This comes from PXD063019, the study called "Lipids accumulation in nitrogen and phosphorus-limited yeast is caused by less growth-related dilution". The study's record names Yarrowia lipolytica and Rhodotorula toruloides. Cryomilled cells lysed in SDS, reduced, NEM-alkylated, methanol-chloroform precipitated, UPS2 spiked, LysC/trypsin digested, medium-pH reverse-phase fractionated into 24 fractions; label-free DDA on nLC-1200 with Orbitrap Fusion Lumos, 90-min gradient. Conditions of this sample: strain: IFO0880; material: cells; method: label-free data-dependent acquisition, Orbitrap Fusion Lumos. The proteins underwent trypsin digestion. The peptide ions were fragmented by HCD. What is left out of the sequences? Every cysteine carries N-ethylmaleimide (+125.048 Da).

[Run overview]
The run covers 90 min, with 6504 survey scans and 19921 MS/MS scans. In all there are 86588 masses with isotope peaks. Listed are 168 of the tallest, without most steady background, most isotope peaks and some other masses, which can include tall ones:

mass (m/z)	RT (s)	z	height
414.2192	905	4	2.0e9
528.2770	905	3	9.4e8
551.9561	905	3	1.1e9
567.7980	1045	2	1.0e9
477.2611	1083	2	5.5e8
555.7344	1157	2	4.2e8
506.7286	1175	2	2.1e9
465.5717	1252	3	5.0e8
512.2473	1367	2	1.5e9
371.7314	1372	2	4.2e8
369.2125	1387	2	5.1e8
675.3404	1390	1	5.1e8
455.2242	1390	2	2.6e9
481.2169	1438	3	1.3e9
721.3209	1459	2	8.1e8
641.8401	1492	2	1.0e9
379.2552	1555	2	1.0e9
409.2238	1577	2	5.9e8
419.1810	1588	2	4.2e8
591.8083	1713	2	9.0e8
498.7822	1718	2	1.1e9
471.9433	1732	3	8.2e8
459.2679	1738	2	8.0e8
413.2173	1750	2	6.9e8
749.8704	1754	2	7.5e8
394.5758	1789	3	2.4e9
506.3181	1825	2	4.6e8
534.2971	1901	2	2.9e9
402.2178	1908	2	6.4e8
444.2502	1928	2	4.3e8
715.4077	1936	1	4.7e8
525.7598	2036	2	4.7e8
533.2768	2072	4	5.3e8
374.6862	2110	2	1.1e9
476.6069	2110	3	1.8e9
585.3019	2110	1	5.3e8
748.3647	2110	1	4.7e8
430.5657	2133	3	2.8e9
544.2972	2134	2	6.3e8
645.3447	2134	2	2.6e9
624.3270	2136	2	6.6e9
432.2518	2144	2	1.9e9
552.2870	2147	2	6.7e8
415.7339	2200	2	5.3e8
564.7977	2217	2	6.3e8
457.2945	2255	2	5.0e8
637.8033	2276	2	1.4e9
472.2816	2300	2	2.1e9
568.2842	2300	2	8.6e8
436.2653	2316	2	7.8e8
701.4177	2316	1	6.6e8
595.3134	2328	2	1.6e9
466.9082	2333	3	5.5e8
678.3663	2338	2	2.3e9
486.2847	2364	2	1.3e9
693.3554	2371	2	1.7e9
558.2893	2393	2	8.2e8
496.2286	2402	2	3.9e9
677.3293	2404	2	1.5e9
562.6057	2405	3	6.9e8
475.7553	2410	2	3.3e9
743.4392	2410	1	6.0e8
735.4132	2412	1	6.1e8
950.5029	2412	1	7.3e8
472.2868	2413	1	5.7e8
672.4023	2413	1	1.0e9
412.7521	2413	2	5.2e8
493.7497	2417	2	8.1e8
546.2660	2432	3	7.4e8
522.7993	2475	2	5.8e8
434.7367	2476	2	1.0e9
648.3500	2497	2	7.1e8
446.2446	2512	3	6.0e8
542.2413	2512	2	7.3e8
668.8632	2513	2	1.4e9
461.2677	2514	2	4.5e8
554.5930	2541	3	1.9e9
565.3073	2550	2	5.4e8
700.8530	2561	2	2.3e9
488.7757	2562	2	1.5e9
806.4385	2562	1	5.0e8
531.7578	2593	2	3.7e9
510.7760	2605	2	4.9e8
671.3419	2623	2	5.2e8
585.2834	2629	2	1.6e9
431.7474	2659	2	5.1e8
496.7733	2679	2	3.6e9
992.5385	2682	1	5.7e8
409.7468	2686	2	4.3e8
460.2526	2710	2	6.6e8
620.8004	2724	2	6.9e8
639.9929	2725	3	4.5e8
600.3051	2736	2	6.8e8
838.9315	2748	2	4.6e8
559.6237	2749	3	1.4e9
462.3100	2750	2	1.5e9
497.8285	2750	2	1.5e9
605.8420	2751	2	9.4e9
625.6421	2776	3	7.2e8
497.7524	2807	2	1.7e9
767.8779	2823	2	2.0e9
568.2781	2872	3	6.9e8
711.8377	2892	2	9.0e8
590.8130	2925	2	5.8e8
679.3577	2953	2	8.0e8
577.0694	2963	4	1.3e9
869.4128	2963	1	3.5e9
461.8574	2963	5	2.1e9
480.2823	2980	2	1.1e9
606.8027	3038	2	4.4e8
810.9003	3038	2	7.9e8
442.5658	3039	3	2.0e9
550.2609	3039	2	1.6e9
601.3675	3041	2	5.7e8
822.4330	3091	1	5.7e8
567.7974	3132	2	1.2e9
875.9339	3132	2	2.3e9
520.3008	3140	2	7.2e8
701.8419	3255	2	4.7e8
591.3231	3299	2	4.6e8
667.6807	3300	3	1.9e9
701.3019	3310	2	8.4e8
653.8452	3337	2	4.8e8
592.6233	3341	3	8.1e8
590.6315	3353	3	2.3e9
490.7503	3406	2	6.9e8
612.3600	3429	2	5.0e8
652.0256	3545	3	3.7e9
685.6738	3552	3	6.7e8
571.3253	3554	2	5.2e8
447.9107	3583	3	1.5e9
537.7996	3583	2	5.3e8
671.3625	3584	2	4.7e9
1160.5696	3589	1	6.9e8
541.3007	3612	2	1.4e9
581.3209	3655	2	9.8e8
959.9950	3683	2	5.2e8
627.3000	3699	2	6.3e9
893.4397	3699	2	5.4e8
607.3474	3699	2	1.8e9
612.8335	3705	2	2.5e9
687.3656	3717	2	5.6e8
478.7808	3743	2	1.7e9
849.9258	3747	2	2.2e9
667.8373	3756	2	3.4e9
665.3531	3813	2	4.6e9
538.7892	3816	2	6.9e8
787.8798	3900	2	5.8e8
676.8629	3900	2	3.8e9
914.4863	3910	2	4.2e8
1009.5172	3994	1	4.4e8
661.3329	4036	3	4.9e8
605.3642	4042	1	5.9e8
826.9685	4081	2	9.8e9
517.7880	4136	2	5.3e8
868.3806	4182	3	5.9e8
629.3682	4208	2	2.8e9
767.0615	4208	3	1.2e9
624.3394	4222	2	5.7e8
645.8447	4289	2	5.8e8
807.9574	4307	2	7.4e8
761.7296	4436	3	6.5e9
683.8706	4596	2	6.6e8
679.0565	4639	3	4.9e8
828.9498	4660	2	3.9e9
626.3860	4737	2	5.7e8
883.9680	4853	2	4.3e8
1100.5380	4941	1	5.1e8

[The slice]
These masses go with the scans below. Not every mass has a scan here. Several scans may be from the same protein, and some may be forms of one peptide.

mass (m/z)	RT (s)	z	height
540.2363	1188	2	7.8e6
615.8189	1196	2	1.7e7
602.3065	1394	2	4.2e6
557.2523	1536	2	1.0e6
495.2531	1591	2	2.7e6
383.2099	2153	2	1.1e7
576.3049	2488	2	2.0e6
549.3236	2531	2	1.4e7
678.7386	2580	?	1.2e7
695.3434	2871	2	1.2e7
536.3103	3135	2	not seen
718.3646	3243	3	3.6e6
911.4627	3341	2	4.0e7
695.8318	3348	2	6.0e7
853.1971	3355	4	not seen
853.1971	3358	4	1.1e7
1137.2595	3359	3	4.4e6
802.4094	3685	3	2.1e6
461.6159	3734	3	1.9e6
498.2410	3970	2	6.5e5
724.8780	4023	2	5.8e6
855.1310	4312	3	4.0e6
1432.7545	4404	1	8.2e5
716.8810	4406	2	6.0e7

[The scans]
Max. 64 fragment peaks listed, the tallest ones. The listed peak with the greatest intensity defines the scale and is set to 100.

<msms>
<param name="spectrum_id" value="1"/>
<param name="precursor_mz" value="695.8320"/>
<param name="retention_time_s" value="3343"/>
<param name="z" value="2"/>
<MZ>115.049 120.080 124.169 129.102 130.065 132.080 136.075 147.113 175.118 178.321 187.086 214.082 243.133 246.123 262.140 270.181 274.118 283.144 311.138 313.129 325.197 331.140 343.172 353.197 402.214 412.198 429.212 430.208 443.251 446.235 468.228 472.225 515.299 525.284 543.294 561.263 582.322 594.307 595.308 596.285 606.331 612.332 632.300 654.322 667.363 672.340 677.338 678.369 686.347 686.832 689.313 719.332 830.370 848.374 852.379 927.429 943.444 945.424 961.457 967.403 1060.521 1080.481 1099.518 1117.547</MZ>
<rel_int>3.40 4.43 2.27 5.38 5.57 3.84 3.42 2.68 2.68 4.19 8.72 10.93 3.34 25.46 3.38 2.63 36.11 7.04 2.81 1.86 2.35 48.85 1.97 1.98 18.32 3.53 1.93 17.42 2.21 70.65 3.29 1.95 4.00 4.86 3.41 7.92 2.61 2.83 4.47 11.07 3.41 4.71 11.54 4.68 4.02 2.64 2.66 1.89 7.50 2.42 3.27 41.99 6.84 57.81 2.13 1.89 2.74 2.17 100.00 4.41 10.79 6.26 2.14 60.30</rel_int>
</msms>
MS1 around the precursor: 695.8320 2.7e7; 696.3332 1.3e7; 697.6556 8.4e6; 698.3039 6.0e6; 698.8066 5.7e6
Candidates, best first:
* SWGVLESADPSSR (confident, 99%)
Fragment annotation:
y1 175.118
int. LE 243.133
a2 246.123
int. GVL 270.181
b2 274.118
b3-H2O 313.129
b3 331.140
a4 402.214
b4-H2O 412.198
y4-NH3 429.212
b4 430.208
y4 446.235
y9-H2O^2 472.225
a5 515.299
b5-H2O 525.284
b5 543.294
y5 561.263
y6 632.300
b6-H2O 654.322
b6 672.340
parent-H2O^2 686.832
y7 719.332
y8-H2O 830.370
y8 848.374
y9-H2O 943.444
b9 945.424
y9 961.457
y10 1060.521
y11 1117.547

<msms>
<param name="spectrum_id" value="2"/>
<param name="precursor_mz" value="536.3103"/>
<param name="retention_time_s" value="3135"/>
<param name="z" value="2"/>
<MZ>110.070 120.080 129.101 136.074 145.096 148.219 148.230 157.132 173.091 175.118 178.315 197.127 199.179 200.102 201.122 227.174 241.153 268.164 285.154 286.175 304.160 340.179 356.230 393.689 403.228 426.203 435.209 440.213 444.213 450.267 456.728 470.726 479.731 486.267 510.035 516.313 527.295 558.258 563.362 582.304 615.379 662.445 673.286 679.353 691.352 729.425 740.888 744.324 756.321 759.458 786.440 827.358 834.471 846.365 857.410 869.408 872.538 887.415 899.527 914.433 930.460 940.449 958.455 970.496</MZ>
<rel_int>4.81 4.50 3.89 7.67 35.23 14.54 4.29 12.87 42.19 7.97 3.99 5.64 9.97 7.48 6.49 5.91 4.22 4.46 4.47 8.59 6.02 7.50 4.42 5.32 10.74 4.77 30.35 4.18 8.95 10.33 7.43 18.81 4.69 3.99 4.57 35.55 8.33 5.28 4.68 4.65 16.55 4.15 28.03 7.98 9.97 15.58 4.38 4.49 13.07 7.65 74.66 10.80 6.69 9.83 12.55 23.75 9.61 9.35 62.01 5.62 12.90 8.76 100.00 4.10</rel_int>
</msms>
Candidates, best first:
* TALGNVLVER (confident, 99%)
Fragment annotation:
a2 145.096
b2 173.091
y1 175.118
b3-H2O 268.164
int. LGN 285.154
b3 286.175
y2 304.160
y3 403.228
b5-NH3 440.213
y8^2 450.267
y4 516.313
y5 615.379
y6 729.425
y7 786.440
y8 899.527

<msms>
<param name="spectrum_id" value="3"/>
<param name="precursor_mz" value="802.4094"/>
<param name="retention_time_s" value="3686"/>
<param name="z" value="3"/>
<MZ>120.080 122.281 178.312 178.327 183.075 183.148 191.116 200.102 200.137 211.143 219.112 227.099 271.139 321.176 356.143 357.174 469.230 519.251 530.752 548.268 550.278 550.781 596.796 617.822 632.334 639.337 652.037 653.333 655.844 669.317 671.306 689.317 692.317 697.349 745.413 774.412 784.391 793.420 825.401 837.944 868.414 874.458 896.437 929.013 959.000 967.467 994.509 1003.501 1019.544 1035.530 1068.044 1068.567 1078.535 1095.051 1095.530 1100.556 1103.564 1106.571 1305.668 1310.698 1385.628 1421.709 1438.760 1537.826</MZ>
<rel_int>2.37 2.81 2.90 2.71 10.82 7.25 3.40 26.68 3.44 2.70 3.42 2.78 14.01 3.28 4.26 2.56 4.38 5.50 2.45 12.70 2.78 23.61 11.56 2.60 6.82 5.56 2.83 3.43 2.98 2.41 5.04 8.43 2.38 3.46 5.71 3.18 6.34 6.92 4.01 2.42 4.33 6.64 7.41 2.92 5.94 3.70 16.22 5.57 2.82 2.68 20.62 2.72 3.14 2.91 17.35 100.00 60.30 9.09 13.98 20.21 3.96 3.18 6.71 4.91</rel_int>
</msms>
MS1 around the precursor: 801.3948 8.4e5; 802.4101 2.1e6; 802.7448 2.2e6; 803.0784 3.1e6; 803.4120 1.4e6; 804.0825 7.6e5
Candidates, best first:
* AQAFANQHVQPIPEEIISQER (confident, 99%)
Fragment annotation:
immonium F 120.080
b2-NH3 183.075
int. PI-CO 183.148
int. AF-CO 191.116
b2 200.102
int. PI 211.143
int. AF 219.112
b3 271.139
int. PEE 356.143
int. IPEE 469.230
y4 519.251
b10^2 548.268
y9^2 550.781
b11^2 596.796
y5 632.334
b12^2 653.333
y11^2 655.844
y6 745.413
y14^2 837.944
b8 868.414
y7 874.458
y16^2 959.000
b9 967.467
y17^2 994.509
y8 1003.501
y18^2 1068.044
y19-NH3^2 1095.051
b10 1095.530
y9 1100.556
y19^2 1103.564
b12 1305.668
y11 1310.698
y12-NH3 1421.709
y12 1438.760
y13 1537.826

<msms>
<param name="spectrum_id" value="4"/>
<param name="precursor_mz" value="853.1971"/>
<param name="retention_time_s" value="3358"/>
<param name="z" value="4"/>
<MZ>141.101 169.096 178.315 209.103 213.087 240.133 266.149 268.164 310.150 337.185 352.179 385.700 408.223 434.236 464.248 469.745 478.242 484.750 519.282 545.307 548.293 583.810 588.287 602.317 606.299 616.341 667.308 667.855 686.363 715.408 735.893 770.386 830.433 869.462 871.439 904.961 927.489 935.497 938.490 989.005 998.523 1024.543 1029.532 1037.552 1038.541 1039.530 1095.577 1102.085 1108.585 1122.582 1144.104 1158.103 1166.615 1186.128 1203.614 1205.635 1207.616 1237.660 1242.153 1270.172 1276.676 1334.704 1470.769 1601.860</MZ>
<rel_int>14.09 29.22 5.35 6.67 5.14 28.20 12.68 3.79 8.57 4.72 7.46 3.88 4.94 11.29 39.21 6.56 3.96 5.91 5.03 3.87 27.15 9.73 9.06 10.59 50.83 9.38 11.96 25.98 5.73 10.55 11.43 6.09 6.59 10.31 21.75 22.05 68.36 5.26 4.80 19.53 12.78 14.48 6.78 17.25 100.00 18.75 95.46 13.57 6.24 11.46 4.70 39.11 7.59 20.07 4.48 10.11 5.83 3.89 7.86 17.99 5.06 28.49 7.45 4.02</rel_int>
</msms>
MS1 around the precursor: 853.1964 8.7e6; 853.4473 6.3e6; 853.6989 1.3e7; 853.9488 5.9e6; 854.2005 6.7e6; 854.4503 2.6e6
Candidates, best first:
* HATPAQPPAPAPAPPAHAQPAVPAAPAPDVAEQLR (confident, 99%)
Fragment annotation:
int. PA-CO 141.101
int. PA 169.096
b2 209.103
int. PD 213.087
int. APA 240.133
int. PPA 266.149
int. PAV 268.164
b3 310.150
int. PAPA 337.185
b7^2 352.179
int. PAAPA 408.223
int. PPAPA 434.236
y8^2 464.248
b5 478.242
b10^2 484.750
y4 545.307
y10^2 548.293
y11^2 583.810
b6-H2O 588.287
b6 606.299
y5 616.341
y13^2 667.855
y6 715.408
y7 830.433
b9 871.439
b19^2 904.961
y8 927.489
y29^3 935.497
b21^2 989.005
y9 998.523
b22-H2O^2 1029.532
b22^2 1038.541
b11 1039.530
y10 1095.577
y22^2 1102.085
b24^2 1122.582
b25^2 1158.103
y11 1166.615
y24^2 1186.128
b13 1207.616
y12 1237.660
b27^2 1242.153
y26^2 1270.172
y13 1334.704
y16 1601.860

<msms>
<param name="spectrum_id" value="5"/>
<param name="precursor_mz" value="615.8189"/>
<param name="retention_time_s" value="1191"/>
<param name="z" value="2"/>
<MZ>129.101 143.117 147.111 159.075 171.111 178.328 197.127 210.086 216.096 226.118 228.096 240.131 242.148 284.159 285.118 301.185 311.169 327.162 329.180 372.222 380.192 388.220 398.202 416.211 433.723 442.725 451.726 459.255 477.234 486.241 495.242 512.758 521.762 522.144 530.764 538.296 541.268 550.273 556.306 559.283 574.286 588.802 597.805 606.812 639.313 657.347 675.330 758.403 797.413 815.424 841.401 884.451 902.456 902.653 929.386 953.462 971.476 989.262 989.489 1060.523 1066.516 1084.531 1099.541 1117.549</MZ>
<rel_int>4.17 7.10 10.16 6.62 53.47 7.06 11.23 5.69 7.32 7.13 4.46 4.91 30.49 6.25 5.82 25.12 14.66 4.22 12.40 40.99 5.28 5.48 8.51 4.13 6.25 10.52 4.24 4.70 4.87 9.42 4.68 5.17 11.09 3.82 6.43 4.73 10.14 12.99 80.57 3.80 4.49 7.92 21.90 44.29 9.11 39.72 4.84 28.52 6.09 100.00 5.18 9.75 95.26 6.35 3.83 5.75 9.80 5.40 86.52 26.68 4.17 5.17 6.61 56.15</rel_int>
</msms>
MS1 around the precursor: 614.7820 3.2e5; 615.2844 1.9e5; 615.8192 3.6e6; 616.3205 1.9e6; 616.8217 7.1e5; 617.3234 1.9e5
Candidates, best first:
* LGASSGTTPSPQK (confident, 99%)
Fragment annotation:
y1-H2O 129.101
a2 143.117
y1 147.111
int. AS 159.075
b2 171.111
int. GAS 216.096
int. PQ 226.118
b3 242.148
a4 301.185
b4-H2O 311.169
b4 329.180
y3 372.222
a5 388.220
b5-H2O 398.202
b5 416.211
y9-H2O^2 442.725
y9^2 451.726
y4 459.255
y10-H2O^2 486.241
y10^2 495.242
y11-H2O^2 521.762
y11^2 530.764
y5-H2O 538.296
y12-H2O^2 550.273
y5 556.306
y12^2 559.283
b7 574.286
parent-H2O^2 606.812
y6 657.347
b8 675.330
y7 758.403
y8-H2O 797.413
y8 815.424
b10-H2O 841.401
y9-H2O 884.451
y9 902.456
y10-H2O 971.476
y10 989.489
y11 1060.523
b12-H2O 1066.516
b12 1084.531
y12-H2O 1099.541
y12 1117.549

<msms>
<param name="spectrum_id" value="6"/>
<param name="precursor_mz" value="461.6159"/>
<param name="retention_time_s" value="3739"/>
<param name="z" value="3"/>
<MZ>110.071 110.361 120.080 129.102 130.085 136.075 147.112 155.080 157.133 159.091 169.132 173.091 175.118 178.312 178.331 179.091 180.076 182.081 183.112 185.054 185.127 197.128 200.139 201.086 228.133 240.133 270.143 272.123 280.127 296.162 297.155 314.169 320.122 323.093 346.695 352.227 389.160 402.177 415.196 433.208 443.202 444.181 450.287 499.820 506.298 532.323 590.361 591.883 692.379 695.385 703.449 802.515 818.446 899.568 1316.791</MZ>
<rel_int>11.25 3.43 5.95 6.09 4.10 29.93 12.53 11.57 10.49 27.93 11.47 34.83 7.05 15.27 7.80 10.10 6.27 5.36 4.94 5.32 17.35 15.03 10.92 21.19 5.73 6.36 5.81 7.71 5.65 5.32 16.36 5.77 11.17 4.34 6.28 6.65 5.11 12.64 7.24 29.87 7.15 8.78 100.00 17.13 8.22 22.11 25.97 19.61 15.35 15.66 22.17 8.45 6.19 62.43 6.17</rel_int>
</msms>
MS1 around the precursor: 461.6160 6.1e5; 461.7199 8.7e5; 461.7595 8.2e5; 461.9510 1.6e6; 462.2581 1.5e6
Candidates, best first:
* AEALVPVISSLRK (confident, 99%)
Fragment annotation:
y1-H2O 129.102
y1-NH3 130.085
y1 147.112
int. AL-CO 157.133
int. VP-CO 169.132
a2 173.091
int. AL 185.127
int. VP 197.128
y3-NH3^2 200.139
b2 201.086
b3 272.123
int. EAL-H2O 296.162
int. EAL 314.169
y6^2 352.227
y8^2 450.287
y9^2 499.820
y5 590.361
y11^2 591.883
y6 703.449
y7 802.515
y8 899.568

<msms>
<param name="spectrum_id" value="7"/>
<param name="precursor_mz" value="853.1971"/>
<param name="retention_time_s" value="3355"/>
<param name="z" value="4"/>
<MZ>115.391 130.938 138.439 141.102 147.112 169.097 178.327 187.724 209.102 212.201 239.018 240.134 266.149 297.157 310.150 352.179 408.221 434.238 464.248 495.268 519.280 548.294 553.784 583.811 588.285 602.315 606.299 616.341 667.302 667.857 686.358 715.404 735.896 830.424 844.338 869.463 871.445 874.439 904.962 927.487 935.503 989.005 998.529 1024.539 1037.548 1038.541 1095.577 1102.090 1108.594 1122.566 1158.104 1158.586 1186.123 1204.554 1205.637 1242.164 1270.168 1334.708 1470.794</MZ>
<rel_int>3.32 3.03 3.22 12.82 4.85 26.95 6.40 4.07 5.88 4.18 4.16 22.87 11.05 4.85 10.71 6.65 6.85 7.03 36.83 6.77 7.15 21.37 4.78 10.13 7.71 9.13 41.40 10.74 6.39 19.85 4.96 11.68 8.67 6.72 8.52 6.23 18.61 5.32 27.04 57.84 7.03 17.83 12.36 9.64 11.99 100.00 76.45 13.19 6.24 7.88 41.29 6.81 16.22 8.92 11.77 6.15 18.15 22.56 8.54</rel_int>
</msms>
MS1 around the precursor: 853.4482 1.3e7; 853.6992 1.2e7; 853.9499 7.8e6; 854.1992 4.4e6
Same precursor as scan 4 and at about the same time. The peaks in common include scan 4's y10^2, y11^2, y13, y13^2, y22^2, y24^2, y26^2 and y29^3.
Candidates, best first:
* HATPAQPPAPAPAPPAHAQPAVPAAPAPDVAEQLR (confident, 99%)
Fragment annotation:
int. PA-CO 141.102
int. PA 169.097
b2 209.102
int. APA 240.134
int. PPA 266.149
int. PAQ 297.157
b3 310.150
b7^2 352.179
int. PAAPA 408.221
int. PPAPA 434.238
y8^2 464.248
y10^2 548.294
y11^2 583.811
b6-H2O 588.285
b6 606.299
y5 616.341
y13^2 667.857
y6 715.404
y7 830.424
b9 871.445
b19^2 904.962
y8 927.487
y29^3 935.503
b21^2 989.005
y9 998.529
b22^2 1038.541
y10 1095.577
y22^2 1102.090
b25^2 1158.104
y24^2 1186.123
b27^2 1242.164
y26^2 1270.168
y13 1334.708

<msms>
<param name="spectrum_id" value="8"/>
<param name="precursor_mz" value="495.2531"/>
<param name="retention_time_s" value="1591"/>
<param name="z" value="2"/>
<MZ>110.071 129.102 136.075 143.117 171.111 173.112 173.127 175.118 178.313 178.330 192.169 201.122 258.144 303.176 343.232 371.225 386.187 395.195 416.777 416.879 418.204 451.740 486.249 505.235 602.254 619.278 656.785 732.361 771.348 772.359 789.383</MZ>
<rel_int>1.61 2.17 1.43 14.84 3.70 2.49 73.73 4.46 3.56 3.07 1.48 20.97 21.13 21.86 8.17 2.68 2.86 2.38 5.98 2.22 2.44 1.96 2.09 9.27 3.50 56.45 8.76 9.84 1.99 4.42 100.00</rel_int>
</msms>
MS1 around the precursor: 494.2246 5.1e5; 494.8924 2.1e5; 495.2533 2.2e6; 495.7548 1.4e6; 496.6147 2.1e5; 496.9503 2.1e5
Candidates, best first:
* SLGINSDQR (confident, 99%)
Fragment annotation:
int. LG-CO 143.117
int. LG 171.111
a2 173.127
y1 175.118
b2 201.122
b3 258.144
y2 303.176
a4 343.232
b4 371.225
y7-H2O^2 386.187
y7^2 395.195
y3 418.204
y8^2 451.740
parent-H2O^2 486.249
y4 505.235
y5-NH3 602.254
y5 619.278
y6 732.361
y7-NH3 772.359
y7 789.383

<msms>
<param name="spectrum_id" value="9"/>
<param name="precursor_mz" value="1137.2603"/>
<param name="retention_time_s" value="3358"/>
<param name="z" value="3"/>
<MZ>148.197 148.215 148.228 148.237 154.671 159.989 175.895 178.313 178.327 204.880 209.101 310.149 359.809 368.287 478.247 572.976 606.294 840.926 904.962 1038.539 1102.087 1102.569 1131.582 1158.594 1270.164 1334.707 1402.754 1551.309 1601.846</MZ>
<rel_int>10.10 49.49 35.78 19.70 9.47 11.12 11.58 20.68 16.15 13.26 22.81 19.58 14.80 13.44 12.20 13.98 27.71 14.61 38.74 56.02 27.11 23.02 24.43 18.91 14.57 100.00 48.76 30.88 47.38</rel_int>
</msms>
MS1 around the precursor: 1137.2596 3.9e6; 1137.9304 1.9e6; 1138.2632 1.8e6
The same neutral mass as scan 4, at another charge and at about the same time. Shared peaks include that scan's b5, b6, b19^2, b22^2, y13, y16, y22^2 and y26^2.
Candidates, best first:
* HATPAQPPAPAPAPPAHAQPAVPAAPAPDVAEQLR (probable, 90%)
Fragment annotation:
b2 209.101
b3 310.149
b5 478.247
b6 606.294
b18^2 840.926
b19^2 904.962
b22^2 1038.539
y22^2 1102.087
parent-NH3^3 1131.582
y26^2 1270.164
y13 1334.707
y29^2 1402.754
y16 1601.846

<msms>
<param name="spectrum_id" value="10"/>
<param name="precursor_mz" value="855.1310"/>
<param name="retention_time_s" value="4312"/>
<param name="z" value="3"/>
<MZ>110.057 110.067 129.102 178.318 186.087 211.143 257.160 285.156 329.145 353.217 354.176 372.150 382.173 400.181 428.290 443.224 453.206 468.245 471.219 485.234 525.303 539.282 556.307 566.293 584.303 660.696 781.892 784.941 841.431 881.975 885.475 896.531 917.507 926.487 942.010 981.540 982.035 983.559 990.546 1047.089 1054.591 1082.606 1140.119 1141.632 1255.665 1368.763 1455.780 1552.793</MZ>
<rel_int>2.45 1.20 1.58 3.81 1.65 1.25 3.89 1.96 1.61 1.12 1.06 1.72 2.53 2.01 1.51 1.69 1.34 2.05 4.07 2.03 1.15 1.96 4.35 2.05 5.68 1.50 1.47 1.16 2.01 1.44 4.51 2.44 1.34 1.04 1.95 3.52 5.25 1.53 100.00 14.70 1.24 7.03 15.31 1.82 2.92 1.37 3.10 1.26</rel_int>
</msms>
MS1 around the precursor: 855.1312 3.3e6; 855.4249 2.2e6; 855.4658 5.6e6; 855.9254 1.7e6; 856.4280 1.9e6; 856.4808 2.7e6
Candidates, best first:
* AGGVDALPLSNLSLNSASPSRQPLAK (confident, 99%)
Fragment annotation:
y1-H2O 129.102
b3 186.087
int. LP 211.143
a4 257.160
b4 285.156
int. GGVD 329.145
b5-H2O 382.173
b5 400.181
y4 428.290
a6 443.224
b6-H2O 453.206
b6 471.219
int. PLSNL 525.303
a7 556.307
b7-H2O 566.293
b7 584.303
y15^2 784.941
y17^2 885.475
y8 896.531
y18^2 942.010
y19-H2O^2 981.540
y19-NH3^2 982.035
y9 983.559
y19^2 990.546
y20^2 1047.089
y10 1054.591
y21^2 1082.606
y22^2 1140.119
y11 1141.632
y12 1255.665
y13 1368.763
y14 1455.780

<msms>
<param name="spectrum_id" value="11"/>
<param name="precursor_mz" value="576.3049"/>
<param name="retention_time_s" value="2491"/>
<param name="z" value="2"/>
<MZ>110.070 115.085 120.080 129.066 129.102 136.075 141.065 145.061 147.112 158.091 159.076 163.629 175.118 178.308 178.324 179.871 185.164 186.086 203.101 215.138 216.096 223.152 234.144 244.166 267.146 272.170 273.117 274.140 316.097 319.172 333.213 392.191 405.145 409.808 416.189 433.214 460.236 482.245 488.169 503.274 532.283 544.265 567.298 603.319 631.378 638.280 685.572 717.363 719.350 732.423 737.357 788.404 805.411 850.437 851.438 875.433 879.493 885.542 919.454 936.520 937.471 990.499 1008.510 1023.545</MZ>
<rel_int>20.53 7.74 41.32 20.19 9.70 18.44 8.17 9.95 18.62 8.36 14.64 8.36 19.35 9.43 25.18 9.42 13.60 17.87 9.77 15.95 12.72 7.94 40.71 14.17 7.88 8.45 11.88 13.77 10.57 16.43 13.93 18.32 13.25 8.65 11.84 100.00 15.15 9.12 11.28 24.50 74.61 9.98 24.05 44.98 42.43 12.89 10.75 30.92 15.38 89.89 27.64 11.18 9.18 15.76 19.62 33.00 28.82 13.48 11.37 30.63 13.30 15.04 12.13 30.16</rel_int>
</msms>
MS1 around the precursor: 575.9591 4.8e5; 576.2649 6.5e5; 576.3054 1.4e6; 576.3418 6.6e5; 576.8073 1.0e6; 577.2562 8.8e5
Candidates, best first:
* GASGFTGQLVSK (confident, 99%)
Fragment annotation:
immonium F 120.080
b2 129.066
y1-H2O 129.102
y1 147.112
b3 216.096
y2 234.144
b4 273.117
y3 333.213
y10-H2O^2 503.274
parent-H2O^2 567.298
y6 631.378
y7 732.423
y8 879.493
y9 936.520
y10 1023.545

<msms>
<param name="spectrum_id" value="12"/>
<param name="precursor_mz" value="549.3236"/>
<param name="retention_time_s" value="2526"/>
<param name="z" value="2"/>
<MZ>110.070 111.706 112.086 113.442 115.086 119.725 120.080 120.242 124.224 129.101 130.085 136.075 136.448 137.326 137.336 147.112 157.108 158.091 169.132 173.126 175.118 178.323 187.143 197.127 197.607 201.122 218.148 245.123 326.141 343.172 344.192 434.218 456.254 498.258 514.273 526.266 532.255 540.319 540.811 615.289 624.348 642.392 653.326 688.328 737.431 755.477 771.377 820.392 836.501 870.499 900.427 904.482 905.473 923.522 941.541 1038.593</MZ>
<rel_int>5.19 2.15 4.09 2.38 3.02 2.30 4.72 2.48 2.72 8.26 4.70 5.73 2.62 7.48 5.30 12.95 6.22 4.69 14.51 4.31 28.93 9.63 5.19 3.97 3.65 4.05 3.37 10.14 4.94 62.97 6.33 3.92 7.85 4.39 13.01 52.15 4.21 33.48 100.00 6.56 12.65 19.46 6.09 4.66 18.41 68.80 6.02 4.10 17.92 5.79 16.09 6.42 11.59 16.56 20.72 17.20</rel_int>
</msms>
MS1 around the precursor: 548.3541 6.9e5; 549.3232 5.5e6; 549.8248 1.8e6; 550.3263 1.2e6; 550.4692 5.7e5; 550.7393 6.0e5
Candidates, best first:
* RADLPAIVSR (confident, 99%)
Fragment annotation:
immonium R-NH3 112.086
y1-H2O 157.108
y1-NH3 158.091
y1 175.118
y2-NH3 245.123
b3-NH3 326.141
b3 343.172
y3-NH3 344.192
b4 456.254
parent-H2O^2 540.319
parent-NH3^2 540.811
b6 624.348
y6 642.392
b7 737.431
y7 755.477
b8 836.501
y8 870.499
b9 923.522
y9 941.541

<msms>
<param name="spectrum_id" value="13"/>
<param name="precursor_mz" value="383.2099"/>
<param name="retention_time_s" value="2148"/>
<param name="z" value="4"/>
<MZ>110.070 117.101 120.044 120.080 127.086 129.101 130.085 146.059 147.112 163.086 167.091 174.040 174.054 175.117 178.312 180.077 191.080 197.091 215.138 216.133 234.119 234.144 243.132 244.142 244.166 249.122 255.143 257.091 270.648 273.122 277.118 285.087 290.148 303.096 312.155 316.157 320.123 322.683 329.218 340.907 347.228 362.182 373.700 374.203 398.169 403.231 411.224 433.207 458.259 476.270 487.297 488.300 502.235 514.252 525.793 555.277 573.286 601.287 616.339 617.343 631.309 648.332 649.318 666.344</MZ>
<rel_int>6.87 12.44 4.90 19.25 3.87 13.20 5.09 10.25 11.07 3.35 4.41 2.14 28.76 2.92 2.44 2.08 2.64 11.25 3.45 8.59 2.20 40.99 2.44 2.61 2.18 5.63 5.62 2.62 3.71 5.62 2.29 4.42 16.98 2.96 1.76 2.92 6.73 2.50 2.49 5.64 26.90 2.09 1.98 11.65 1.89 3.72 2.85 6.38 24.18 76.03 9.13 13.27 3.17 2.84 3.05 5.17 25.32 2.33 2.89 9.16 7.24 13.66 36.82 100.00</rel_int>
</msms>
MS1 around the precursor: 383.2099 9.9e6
Candidates, best first: not identified

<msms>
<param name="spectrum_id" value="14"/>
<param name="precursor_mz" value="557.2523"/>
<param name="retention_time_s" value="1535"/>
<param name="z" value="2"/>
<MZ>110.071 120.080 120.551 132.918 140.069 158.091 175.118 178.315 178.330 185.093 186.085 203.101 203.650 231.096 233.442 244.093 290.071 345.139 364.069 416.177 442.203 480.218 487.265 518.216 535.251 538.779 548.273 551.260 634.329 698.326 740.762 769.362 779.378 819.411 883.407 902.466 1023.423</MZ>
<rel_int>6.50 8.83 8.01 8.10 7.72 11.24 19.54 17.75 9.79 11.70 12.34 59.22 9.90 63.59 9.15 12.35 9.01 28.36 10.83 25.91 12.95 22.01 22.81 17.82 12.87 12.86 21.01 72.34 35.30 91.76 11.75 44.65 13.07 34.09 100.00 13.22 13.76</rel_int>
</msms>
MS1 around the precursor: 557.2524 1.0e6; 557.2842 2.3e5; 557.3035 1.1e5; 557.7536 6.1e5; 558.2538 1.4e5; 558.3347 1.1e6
Candidates, best first:
* TENAFASAM(+15.99)R (confident, 99%)
Fragment annotation:
immonium F 120.080
y1-NH3 158.091
y1 175.118
int. NA 186.085
a2 203.101
b2 231.096
int. EN 244.093
b3 345.139
b4 416.177
y8^2 442.203
y4 480.218
y5 551.260
y6-CH4SO 634.329
y6 698.326
y7 769.362
y8-CH4SO 819.411
y8 883.407

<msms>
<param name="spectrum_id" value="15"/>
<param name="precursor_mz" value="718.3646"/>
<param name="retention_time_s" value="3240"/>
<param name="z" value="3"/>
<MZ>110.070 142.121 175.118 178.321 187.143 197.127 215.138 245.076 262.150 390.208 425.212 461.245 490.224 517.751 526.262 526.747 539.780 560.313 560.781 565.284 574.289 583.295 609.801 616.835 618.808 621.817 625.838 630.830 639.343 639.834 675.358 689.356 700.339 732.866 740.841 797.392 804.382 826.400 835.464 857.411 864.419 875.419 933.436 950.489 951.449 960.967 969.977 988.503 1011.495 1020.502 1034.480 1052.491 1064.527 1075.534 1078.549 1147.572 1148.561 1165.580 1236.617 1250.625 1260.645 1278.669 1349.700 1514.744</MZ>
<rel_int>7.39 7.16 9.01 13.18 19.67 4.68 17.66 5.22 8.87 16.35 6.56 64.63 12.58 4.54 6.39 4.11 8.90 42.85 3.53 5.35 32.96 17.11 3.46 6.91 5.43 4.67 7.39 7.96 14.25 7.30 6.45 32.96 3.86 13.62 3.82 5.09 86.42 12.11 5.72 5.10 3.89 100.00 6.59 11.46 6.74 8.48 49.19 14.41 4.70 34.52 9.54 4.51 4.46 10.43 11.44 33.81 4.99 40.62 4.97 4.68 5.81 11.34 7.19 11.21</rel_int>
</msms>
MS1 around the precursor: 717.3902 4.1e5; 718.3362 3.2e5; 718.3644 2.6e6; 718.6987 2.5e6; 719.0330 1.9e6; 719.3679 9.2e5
Candidates, best first:
* ITSSLHPVDQSLADEVAQSR (confident, 99%)
Fragment annotation:
immonium H 110.070
y1 175.118
a2 187.143
b2-H2O 197.127
b2 215.138
int. DE 245.076
y2 262.150
y3 390.208
int. SSLH 425.212
y4 461.245
b10^2 539.780
y5 560.313
b11-H2O^2 574.289
b11^2 583.295
b12-H2O^2 630.830
b6 639.343
b12^2 639.834
b13^2 675.358
y6 689.356
y13-H2O^2 700.339
b14^2 732.866
b15^2 797.392
y7 804.382
y15^2 826.400
b8 835.464
y8-H2O 857.411
y8 875.419
b9 950.489
y18-H2O^2 960.967
y18^2 969.977
y9 988.503
y19-H2O^2 1011.495
y19^2 1020.502
y10 1075.534
b10 1078.549
b11-H2O 1147.572
b11-NH3 1148.561
b11 1165.580
b12-H2O 1260.645
b12 1278.669
b13 1349.700
y14 1514.744

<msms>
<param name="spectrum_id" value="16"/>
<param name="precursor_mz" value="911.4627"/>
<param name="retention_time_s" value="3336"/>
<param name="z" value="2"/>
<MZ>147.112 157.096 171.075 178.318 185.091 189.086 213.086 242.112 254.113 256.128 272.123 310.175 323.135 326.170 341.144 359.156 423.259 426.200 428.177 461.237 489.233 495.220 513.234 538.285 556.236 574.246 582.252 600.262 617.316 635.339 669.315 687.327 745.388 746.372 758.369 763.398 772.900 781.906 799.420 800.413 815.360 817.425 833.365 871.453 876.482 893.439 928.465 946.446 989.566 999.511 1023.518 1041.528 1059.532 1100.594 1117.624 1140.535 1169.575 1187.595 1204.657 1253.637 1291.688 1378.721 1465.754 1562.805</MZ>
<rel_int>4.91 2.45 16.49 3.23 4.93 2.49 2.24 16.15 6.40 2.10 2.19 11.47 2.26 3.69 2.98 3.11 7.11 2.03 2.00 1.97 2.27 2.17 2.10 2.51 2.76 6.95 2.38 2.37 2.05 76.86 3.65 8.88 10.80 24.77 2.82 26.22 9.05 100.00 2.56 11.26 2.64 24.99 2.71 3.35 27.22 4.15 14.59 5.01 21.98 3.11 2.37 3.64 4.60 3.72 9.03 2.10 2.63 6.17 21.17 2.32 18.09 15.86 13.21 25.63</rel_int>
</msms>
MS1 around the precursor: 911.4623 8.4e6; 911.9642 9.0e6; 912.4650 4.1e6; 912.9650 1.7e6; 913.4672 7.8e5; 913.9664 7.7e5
Candidates, best first:
* STAPSSSSQLIQPDLYK (confident, 99%)
Fragment annotation:
y1 147.112
int. PS-CO 157.096
b2-H2O 171.075
int. PS 185.091
b2 189.086
int. PD 213.086
b3-H2O 242.112
int. PSS-H2O 254.113
int. APS 256.128
int. PSS 272.123
y2 310.175
int. PDL 326.170
int. QPD 341.144
int. PSSS 359.156
y3 423.259
b5-H2O 426.200
int. PDLY 489.233
b6-H2O 513.234
y4 538.285
int. PSSSSQ 574.246
b7-H2O 600.262
y5 635.339
y6-H2O 745.388
y6-NH3 746.372
y6 763.398
y14-H2O^2 772.900
y14^2 781.906
b9-H2O 815.360
y15^2 817.425
b9 833.365
y7 876.482
b10 946.446
y8 989.566
b11-H2O 1041.528
b11 1059.532
y9-NH3 1100.594
y9 1117.624
b12-H2O 1169.575
b12 1187.595
y10 1204.657
y11 1291.688
y12 1378.721
y13 1465.754
y14 1562.805

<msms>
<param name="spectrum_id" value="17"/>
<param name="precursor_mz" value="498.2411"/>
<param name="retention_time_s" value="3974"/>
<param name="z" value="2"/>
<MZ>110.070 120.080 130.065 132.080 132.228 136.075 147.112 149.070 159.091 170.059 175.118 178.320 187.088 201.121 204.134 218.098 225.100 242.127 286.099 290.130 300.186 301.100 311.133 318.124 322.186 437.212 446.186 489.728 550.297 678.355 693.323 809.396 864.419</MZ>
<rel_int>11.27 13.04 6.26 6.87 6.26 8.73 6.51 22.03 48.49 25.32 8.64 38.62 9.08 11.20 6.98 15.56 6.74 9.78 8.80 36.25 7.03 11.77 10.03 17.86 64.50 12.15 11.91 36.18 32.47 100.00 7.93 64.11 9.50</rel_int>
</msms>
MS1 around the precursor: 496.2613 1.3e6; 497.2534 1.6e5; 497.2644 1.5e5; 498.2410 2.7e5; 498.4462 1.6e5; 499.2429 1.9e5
Candidates, best first:
* WMQIDFR (confident, 99%)
Fragment annotation:
immonium F 120.080
immonium W 159.091
y1 175.118
a2 290.130
b2 318.124
y2 322.186
y3 437.212
b3 446.186
parent-NH3^2 489.728
y4 550.297
y5 678.355
y6 809.396

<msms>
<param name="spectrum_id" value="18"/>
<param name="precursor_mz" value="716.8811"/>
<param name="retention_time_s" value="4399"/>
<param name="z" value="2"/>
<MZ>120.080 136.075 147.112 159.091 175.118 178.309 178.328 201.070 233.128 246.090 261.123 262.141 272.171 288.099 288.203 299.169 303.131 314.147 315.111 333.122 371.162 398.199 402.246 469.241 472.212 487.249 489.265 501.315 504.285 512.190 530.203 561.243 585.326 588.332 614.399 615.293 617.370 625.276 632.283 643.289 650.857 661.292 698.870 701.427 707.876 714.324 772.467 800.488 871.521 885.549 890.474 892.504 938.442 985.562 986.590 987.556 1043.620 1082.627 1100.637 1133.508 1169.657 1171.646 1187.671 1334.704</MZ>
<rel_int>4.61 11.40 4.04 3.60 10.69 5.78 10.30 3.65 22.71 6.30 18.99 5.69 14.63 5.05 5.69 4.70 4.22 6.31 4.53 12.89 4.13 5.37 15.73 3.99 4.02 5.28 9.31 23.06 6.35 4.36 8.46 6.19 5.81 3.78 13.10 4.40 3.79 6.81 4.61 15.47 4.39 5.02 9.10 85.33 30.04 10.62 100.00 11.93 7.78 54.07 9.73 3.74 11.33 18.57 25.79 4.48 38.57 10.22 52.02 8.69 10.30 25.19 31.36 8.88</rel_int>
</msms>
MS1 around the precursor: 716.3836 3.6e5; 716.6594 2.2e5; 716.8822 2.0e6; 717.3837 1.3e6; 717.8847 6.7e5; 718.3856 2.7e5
Candidates, best first:
* GGMSGGTLASIVNLR (confident, 99%)
Fragment annotation:
y1 175.118
b3 246.090
y2 288.203
int. SGGT 303.131
b4-H2O 315.111
b4 333.122
y3 402.246
y4 501.315
b7-H2O 530.203
y12-H2O^2 585.326
y5 614.399
b8-H2O 643.289
y13-H2O^2 650.857
b8 661.292
y6 701.427
parent-H2O^2 707.876
b9-H2O 714.324
y7 772.467
y8 885.549
y9 986.590
y10 1043.620
y11-H2O 1082.627
y11 1100.637
y12-H2O 1169.657
y12 1187.671

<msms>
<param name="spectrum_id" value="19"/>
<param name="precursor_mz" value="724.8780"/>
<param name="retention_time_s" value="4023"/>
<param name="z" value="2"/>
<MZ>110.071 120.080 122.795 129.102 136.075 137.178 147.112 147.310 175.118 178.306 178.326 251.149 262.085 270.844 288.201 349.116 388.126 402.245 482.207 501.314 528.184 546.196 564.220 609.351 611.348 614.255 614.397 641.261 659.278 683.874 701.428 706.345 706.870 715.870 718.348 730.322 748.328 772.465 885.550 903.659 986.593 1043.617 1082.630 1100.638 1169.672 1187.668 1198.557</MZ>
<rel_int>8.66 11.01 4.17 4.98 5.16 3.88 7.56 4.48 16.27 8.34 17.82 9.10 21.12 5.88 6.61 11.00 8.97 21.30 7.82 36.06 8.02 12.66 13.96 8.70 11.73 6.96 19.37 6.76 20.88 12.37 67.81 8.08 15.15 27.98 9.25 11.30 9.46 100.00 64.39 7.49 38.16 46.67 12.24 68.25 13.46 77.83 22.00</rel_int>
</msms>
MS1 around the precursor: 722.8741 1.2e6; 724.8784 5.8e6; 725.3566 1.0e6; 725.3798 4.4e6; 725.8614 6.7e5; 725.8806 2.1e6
Against scan 18, this peptide measures about 15.99 Da heavier. Shared peaks include scan 18's y5, y6, y7, y8, y9, y10, y11 and y12. Shifted by that mass: that scan's b3 to 262.085, b4 to 349.116.
Candidates, best first:
* GGM(+15.99)SGGTLASIVNLR (confident, 99%)
Fragment annotation:
y1 175.118
b3 262.085
y2 288.201
b4 349.116
b5-H2O 388.126
y3 402.245
y4 501.314
b7-H2O 546.196
y5 614.397
b8-H2O 659.278
y6 701.428
parent-H2O^2 715.870
b9-H2O 730.322
b9 748.328
y7 772.465
y8 885.550
y9 986.593
y10 1043.617
y11-H2O 1082.630
y11 1100.638
y12-H2O 1169.672
y12 1187.668

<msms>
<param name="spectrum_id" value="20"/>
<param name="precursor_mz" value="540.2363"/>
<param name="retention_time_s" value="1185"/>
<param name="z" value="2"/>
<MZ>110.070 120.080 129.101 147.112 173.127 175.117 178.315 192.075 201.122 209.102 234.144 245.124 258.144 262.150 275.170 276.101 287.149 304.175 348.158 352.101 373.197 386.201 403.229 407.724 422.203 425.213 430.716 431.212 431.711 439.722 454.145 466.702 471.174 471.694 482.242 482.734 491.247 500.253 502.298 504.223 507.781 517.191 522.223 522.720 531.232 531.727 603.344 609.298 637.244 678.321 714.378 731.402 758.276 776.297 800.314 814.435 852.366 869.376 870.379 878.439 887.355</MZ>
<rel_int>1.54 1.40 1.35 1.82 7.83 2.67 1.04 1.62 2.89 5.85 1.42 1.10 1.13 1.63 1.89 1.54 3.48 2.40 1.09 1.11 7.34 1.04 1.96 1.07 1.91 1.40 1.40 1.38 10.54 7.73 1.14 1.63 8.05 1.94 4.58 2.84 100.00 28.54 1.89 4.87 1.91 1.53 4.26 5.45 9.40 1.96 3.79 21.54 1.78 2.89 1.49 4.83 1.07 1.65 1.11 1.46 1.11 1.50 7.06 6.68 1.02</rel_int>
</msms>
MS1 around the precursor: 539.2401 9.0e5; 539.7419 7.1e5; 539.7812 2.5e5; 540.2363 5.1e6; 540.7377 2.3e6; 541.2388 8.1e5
Candidates, best first: no reliable match

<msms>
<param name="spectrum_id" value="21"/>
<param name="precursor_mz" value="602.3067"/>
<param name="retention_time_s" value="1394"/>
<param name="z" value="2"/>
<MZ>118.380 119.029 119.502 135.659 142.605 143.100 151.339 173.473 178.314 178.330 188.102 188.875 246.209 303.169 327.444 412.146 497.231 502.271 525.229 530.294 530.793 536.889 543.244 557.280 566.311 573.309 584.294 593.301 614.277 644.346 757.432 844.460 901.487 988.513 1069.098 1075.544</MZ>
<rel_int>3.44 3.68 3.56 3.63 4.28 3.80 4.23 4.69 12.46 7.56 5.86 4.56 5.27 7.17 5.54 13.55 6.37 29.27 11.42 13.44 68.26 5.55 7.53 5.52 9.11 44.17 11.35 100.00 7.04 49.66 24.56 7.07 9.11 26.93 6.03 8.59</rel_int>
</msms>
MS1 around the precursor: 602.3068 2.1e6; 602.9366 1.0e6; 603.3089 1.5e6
Candidates, best first:
* QSSGSLAAGGGVGR (confident, 99%)
Fragment annotation:
a2 188.102
y6 502.271
b6-NH3 543.244
y7 573.309
parent-H2O^2 593.301
b7-NH3 614.277
y8 644.346
y9 757.432
y10 844.460
y11 901.487
y12 988.513
y13 1075.544

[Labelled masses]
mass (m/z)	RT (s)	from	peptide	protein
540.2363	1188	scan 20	unknown	-
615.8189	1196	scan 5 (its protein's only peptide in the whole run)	LGASSGTTPSPQK	Rad60/SUMO-like domain-containing protein (A0A0K3CL61) (rests on one peptide)
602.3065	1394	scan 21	QSSGSLAAGGGVGR	WD40-repeat-containing domain protein (A0A0K3CKE5)
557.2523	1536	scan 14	TENAFASAM(+15.99)R	Nuclear pore complex protein Nup85 (A0A0K3CAZ0)
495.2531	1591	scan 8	SLGINSDQR	WD40-repeat-containing domain protein (A0A0K3CKE5)
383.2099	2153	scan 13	unknown	-
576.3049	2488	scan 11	GASGFTGQLVSK	Saccharopine dehydrogenase NADP binding domain-containing protein (A0A0K3CK17)
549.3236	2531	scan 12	RADLPAIVSR	Nuclear pore complex protein Nup85 (A0A0K3CAZ0)
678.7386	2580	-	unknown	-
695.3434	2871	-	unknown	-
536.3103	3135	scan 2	TALGNVLVER	Saccharopine dehydrogenase NADP binding domain-containing protein (A0A0K3CK17)
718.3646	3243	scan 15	ITSSLHPVDQSLADEVAQSR	Nuclear pore complex protein Nup85 (A0A0K3CAZ0)
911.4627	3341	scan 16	STAPSSSSQLIQPDLYK	Vacuolar import and degradation protein 21 (A0A0K3CKG9)
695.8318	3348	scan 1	SWGVLESADPSSR	Saccharopine dehydrogenase NADP binding domain-containing protein (A0A0K3CK17)
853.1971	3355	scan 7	HATPAQPPAPAPAPPAHAQPAVPAAPAPDVAEQLR	FGENESH: predicted gene_8.70 protein (A0A0K3CF74)
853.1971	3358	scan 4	HATPAQPPAPAPAPPAHAQPAVPAAPAPDVAEQLR	FGENESH: predicted gene_8.70 protein (A0A0K3CF74)
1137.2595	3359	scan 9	HATPAQPPAPAPAPPAHAQPAVPAAPAPDVAEQLR	FGENESH: predicted gene_8.70 protein (A0A0K3CF74)
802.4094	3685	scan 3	AQAFANQHVQPIPEEIISQER	FGENESH: predicted gene_8.70 protein (A0A0K3CF74)
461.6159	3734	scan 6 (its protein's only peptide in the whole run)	AEALVPVISSLRK	Condensin complex subunit 2 (A0A0K3CQ07) (rests on one peptide)
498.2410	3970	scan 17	WMQIDFR	Vacuolar import and degradation protein 21 (A0A0K3CKG9)
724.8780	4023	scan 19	GGM(+15.99)SGGTLASIVNLR	Saccharopine dehydrogenase NADP binding domain-containing protein (A0A0K3CK17)
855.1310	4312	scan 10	AGGVDALPLSNLSLNSASPSRQPLAK	WD40-repeat-containing domain protein (A0A0K3CKE5)
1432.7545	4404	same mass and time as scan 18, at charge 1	GGMSGGTLASIVNLR	Saccharopine dehydrogenase NADP binding domain-containing protein (A0A0K3CK17)
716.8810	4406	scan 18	GGMSGGTLASIVNLR	Saccharopine dehydrogenase NADP binding domain-containing protein (A0A0K3CK17)

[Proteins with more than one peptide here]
- Scans 1, 2, 11, 18 and 19: 4 peptides of Saccharopine dehydrogenase NADP binding domain-containing protein (FGENESH: predicted gene_9.234, A0A0K3CK17). These scans cover residues 13-24, 178-192, 251-263 and 392-401 of its 422 residues.
- Scans 3, 4, 7 and 9: 2 peptides of FGENESH: predicted gene_8.70 protein (FGENESH: predicted gene_8.70, A0A0K3CF74). These scans cover residues 76-110 and 396-416 of its 1046 residues.
- Scans 8, 10 and 21: 3 peptides of WD40-repeat-containing domain protein (FGENESH: predicted gene_12.160, A0A0K3CKE5). These scans cover residues 10-35, 100-113 and 187-195 of its 599 residues.
- Scans 12, 14 and 15: 3 peptides of Nuclear pore complex protein Nup85 (FGENESH: predicted gene_3.109, A0A0K3CAZ0). These scans cover residues 223-232 and 316-345 of its 1419 residues.
- Scans 16 and 17: 2 peptides of Vacuolar import and degradation protein 21 (FGENESH: predicted gene_9.394, A0A0K3CKG9). These scans cover residues 300-316 and 397-403 of its 1056 residues.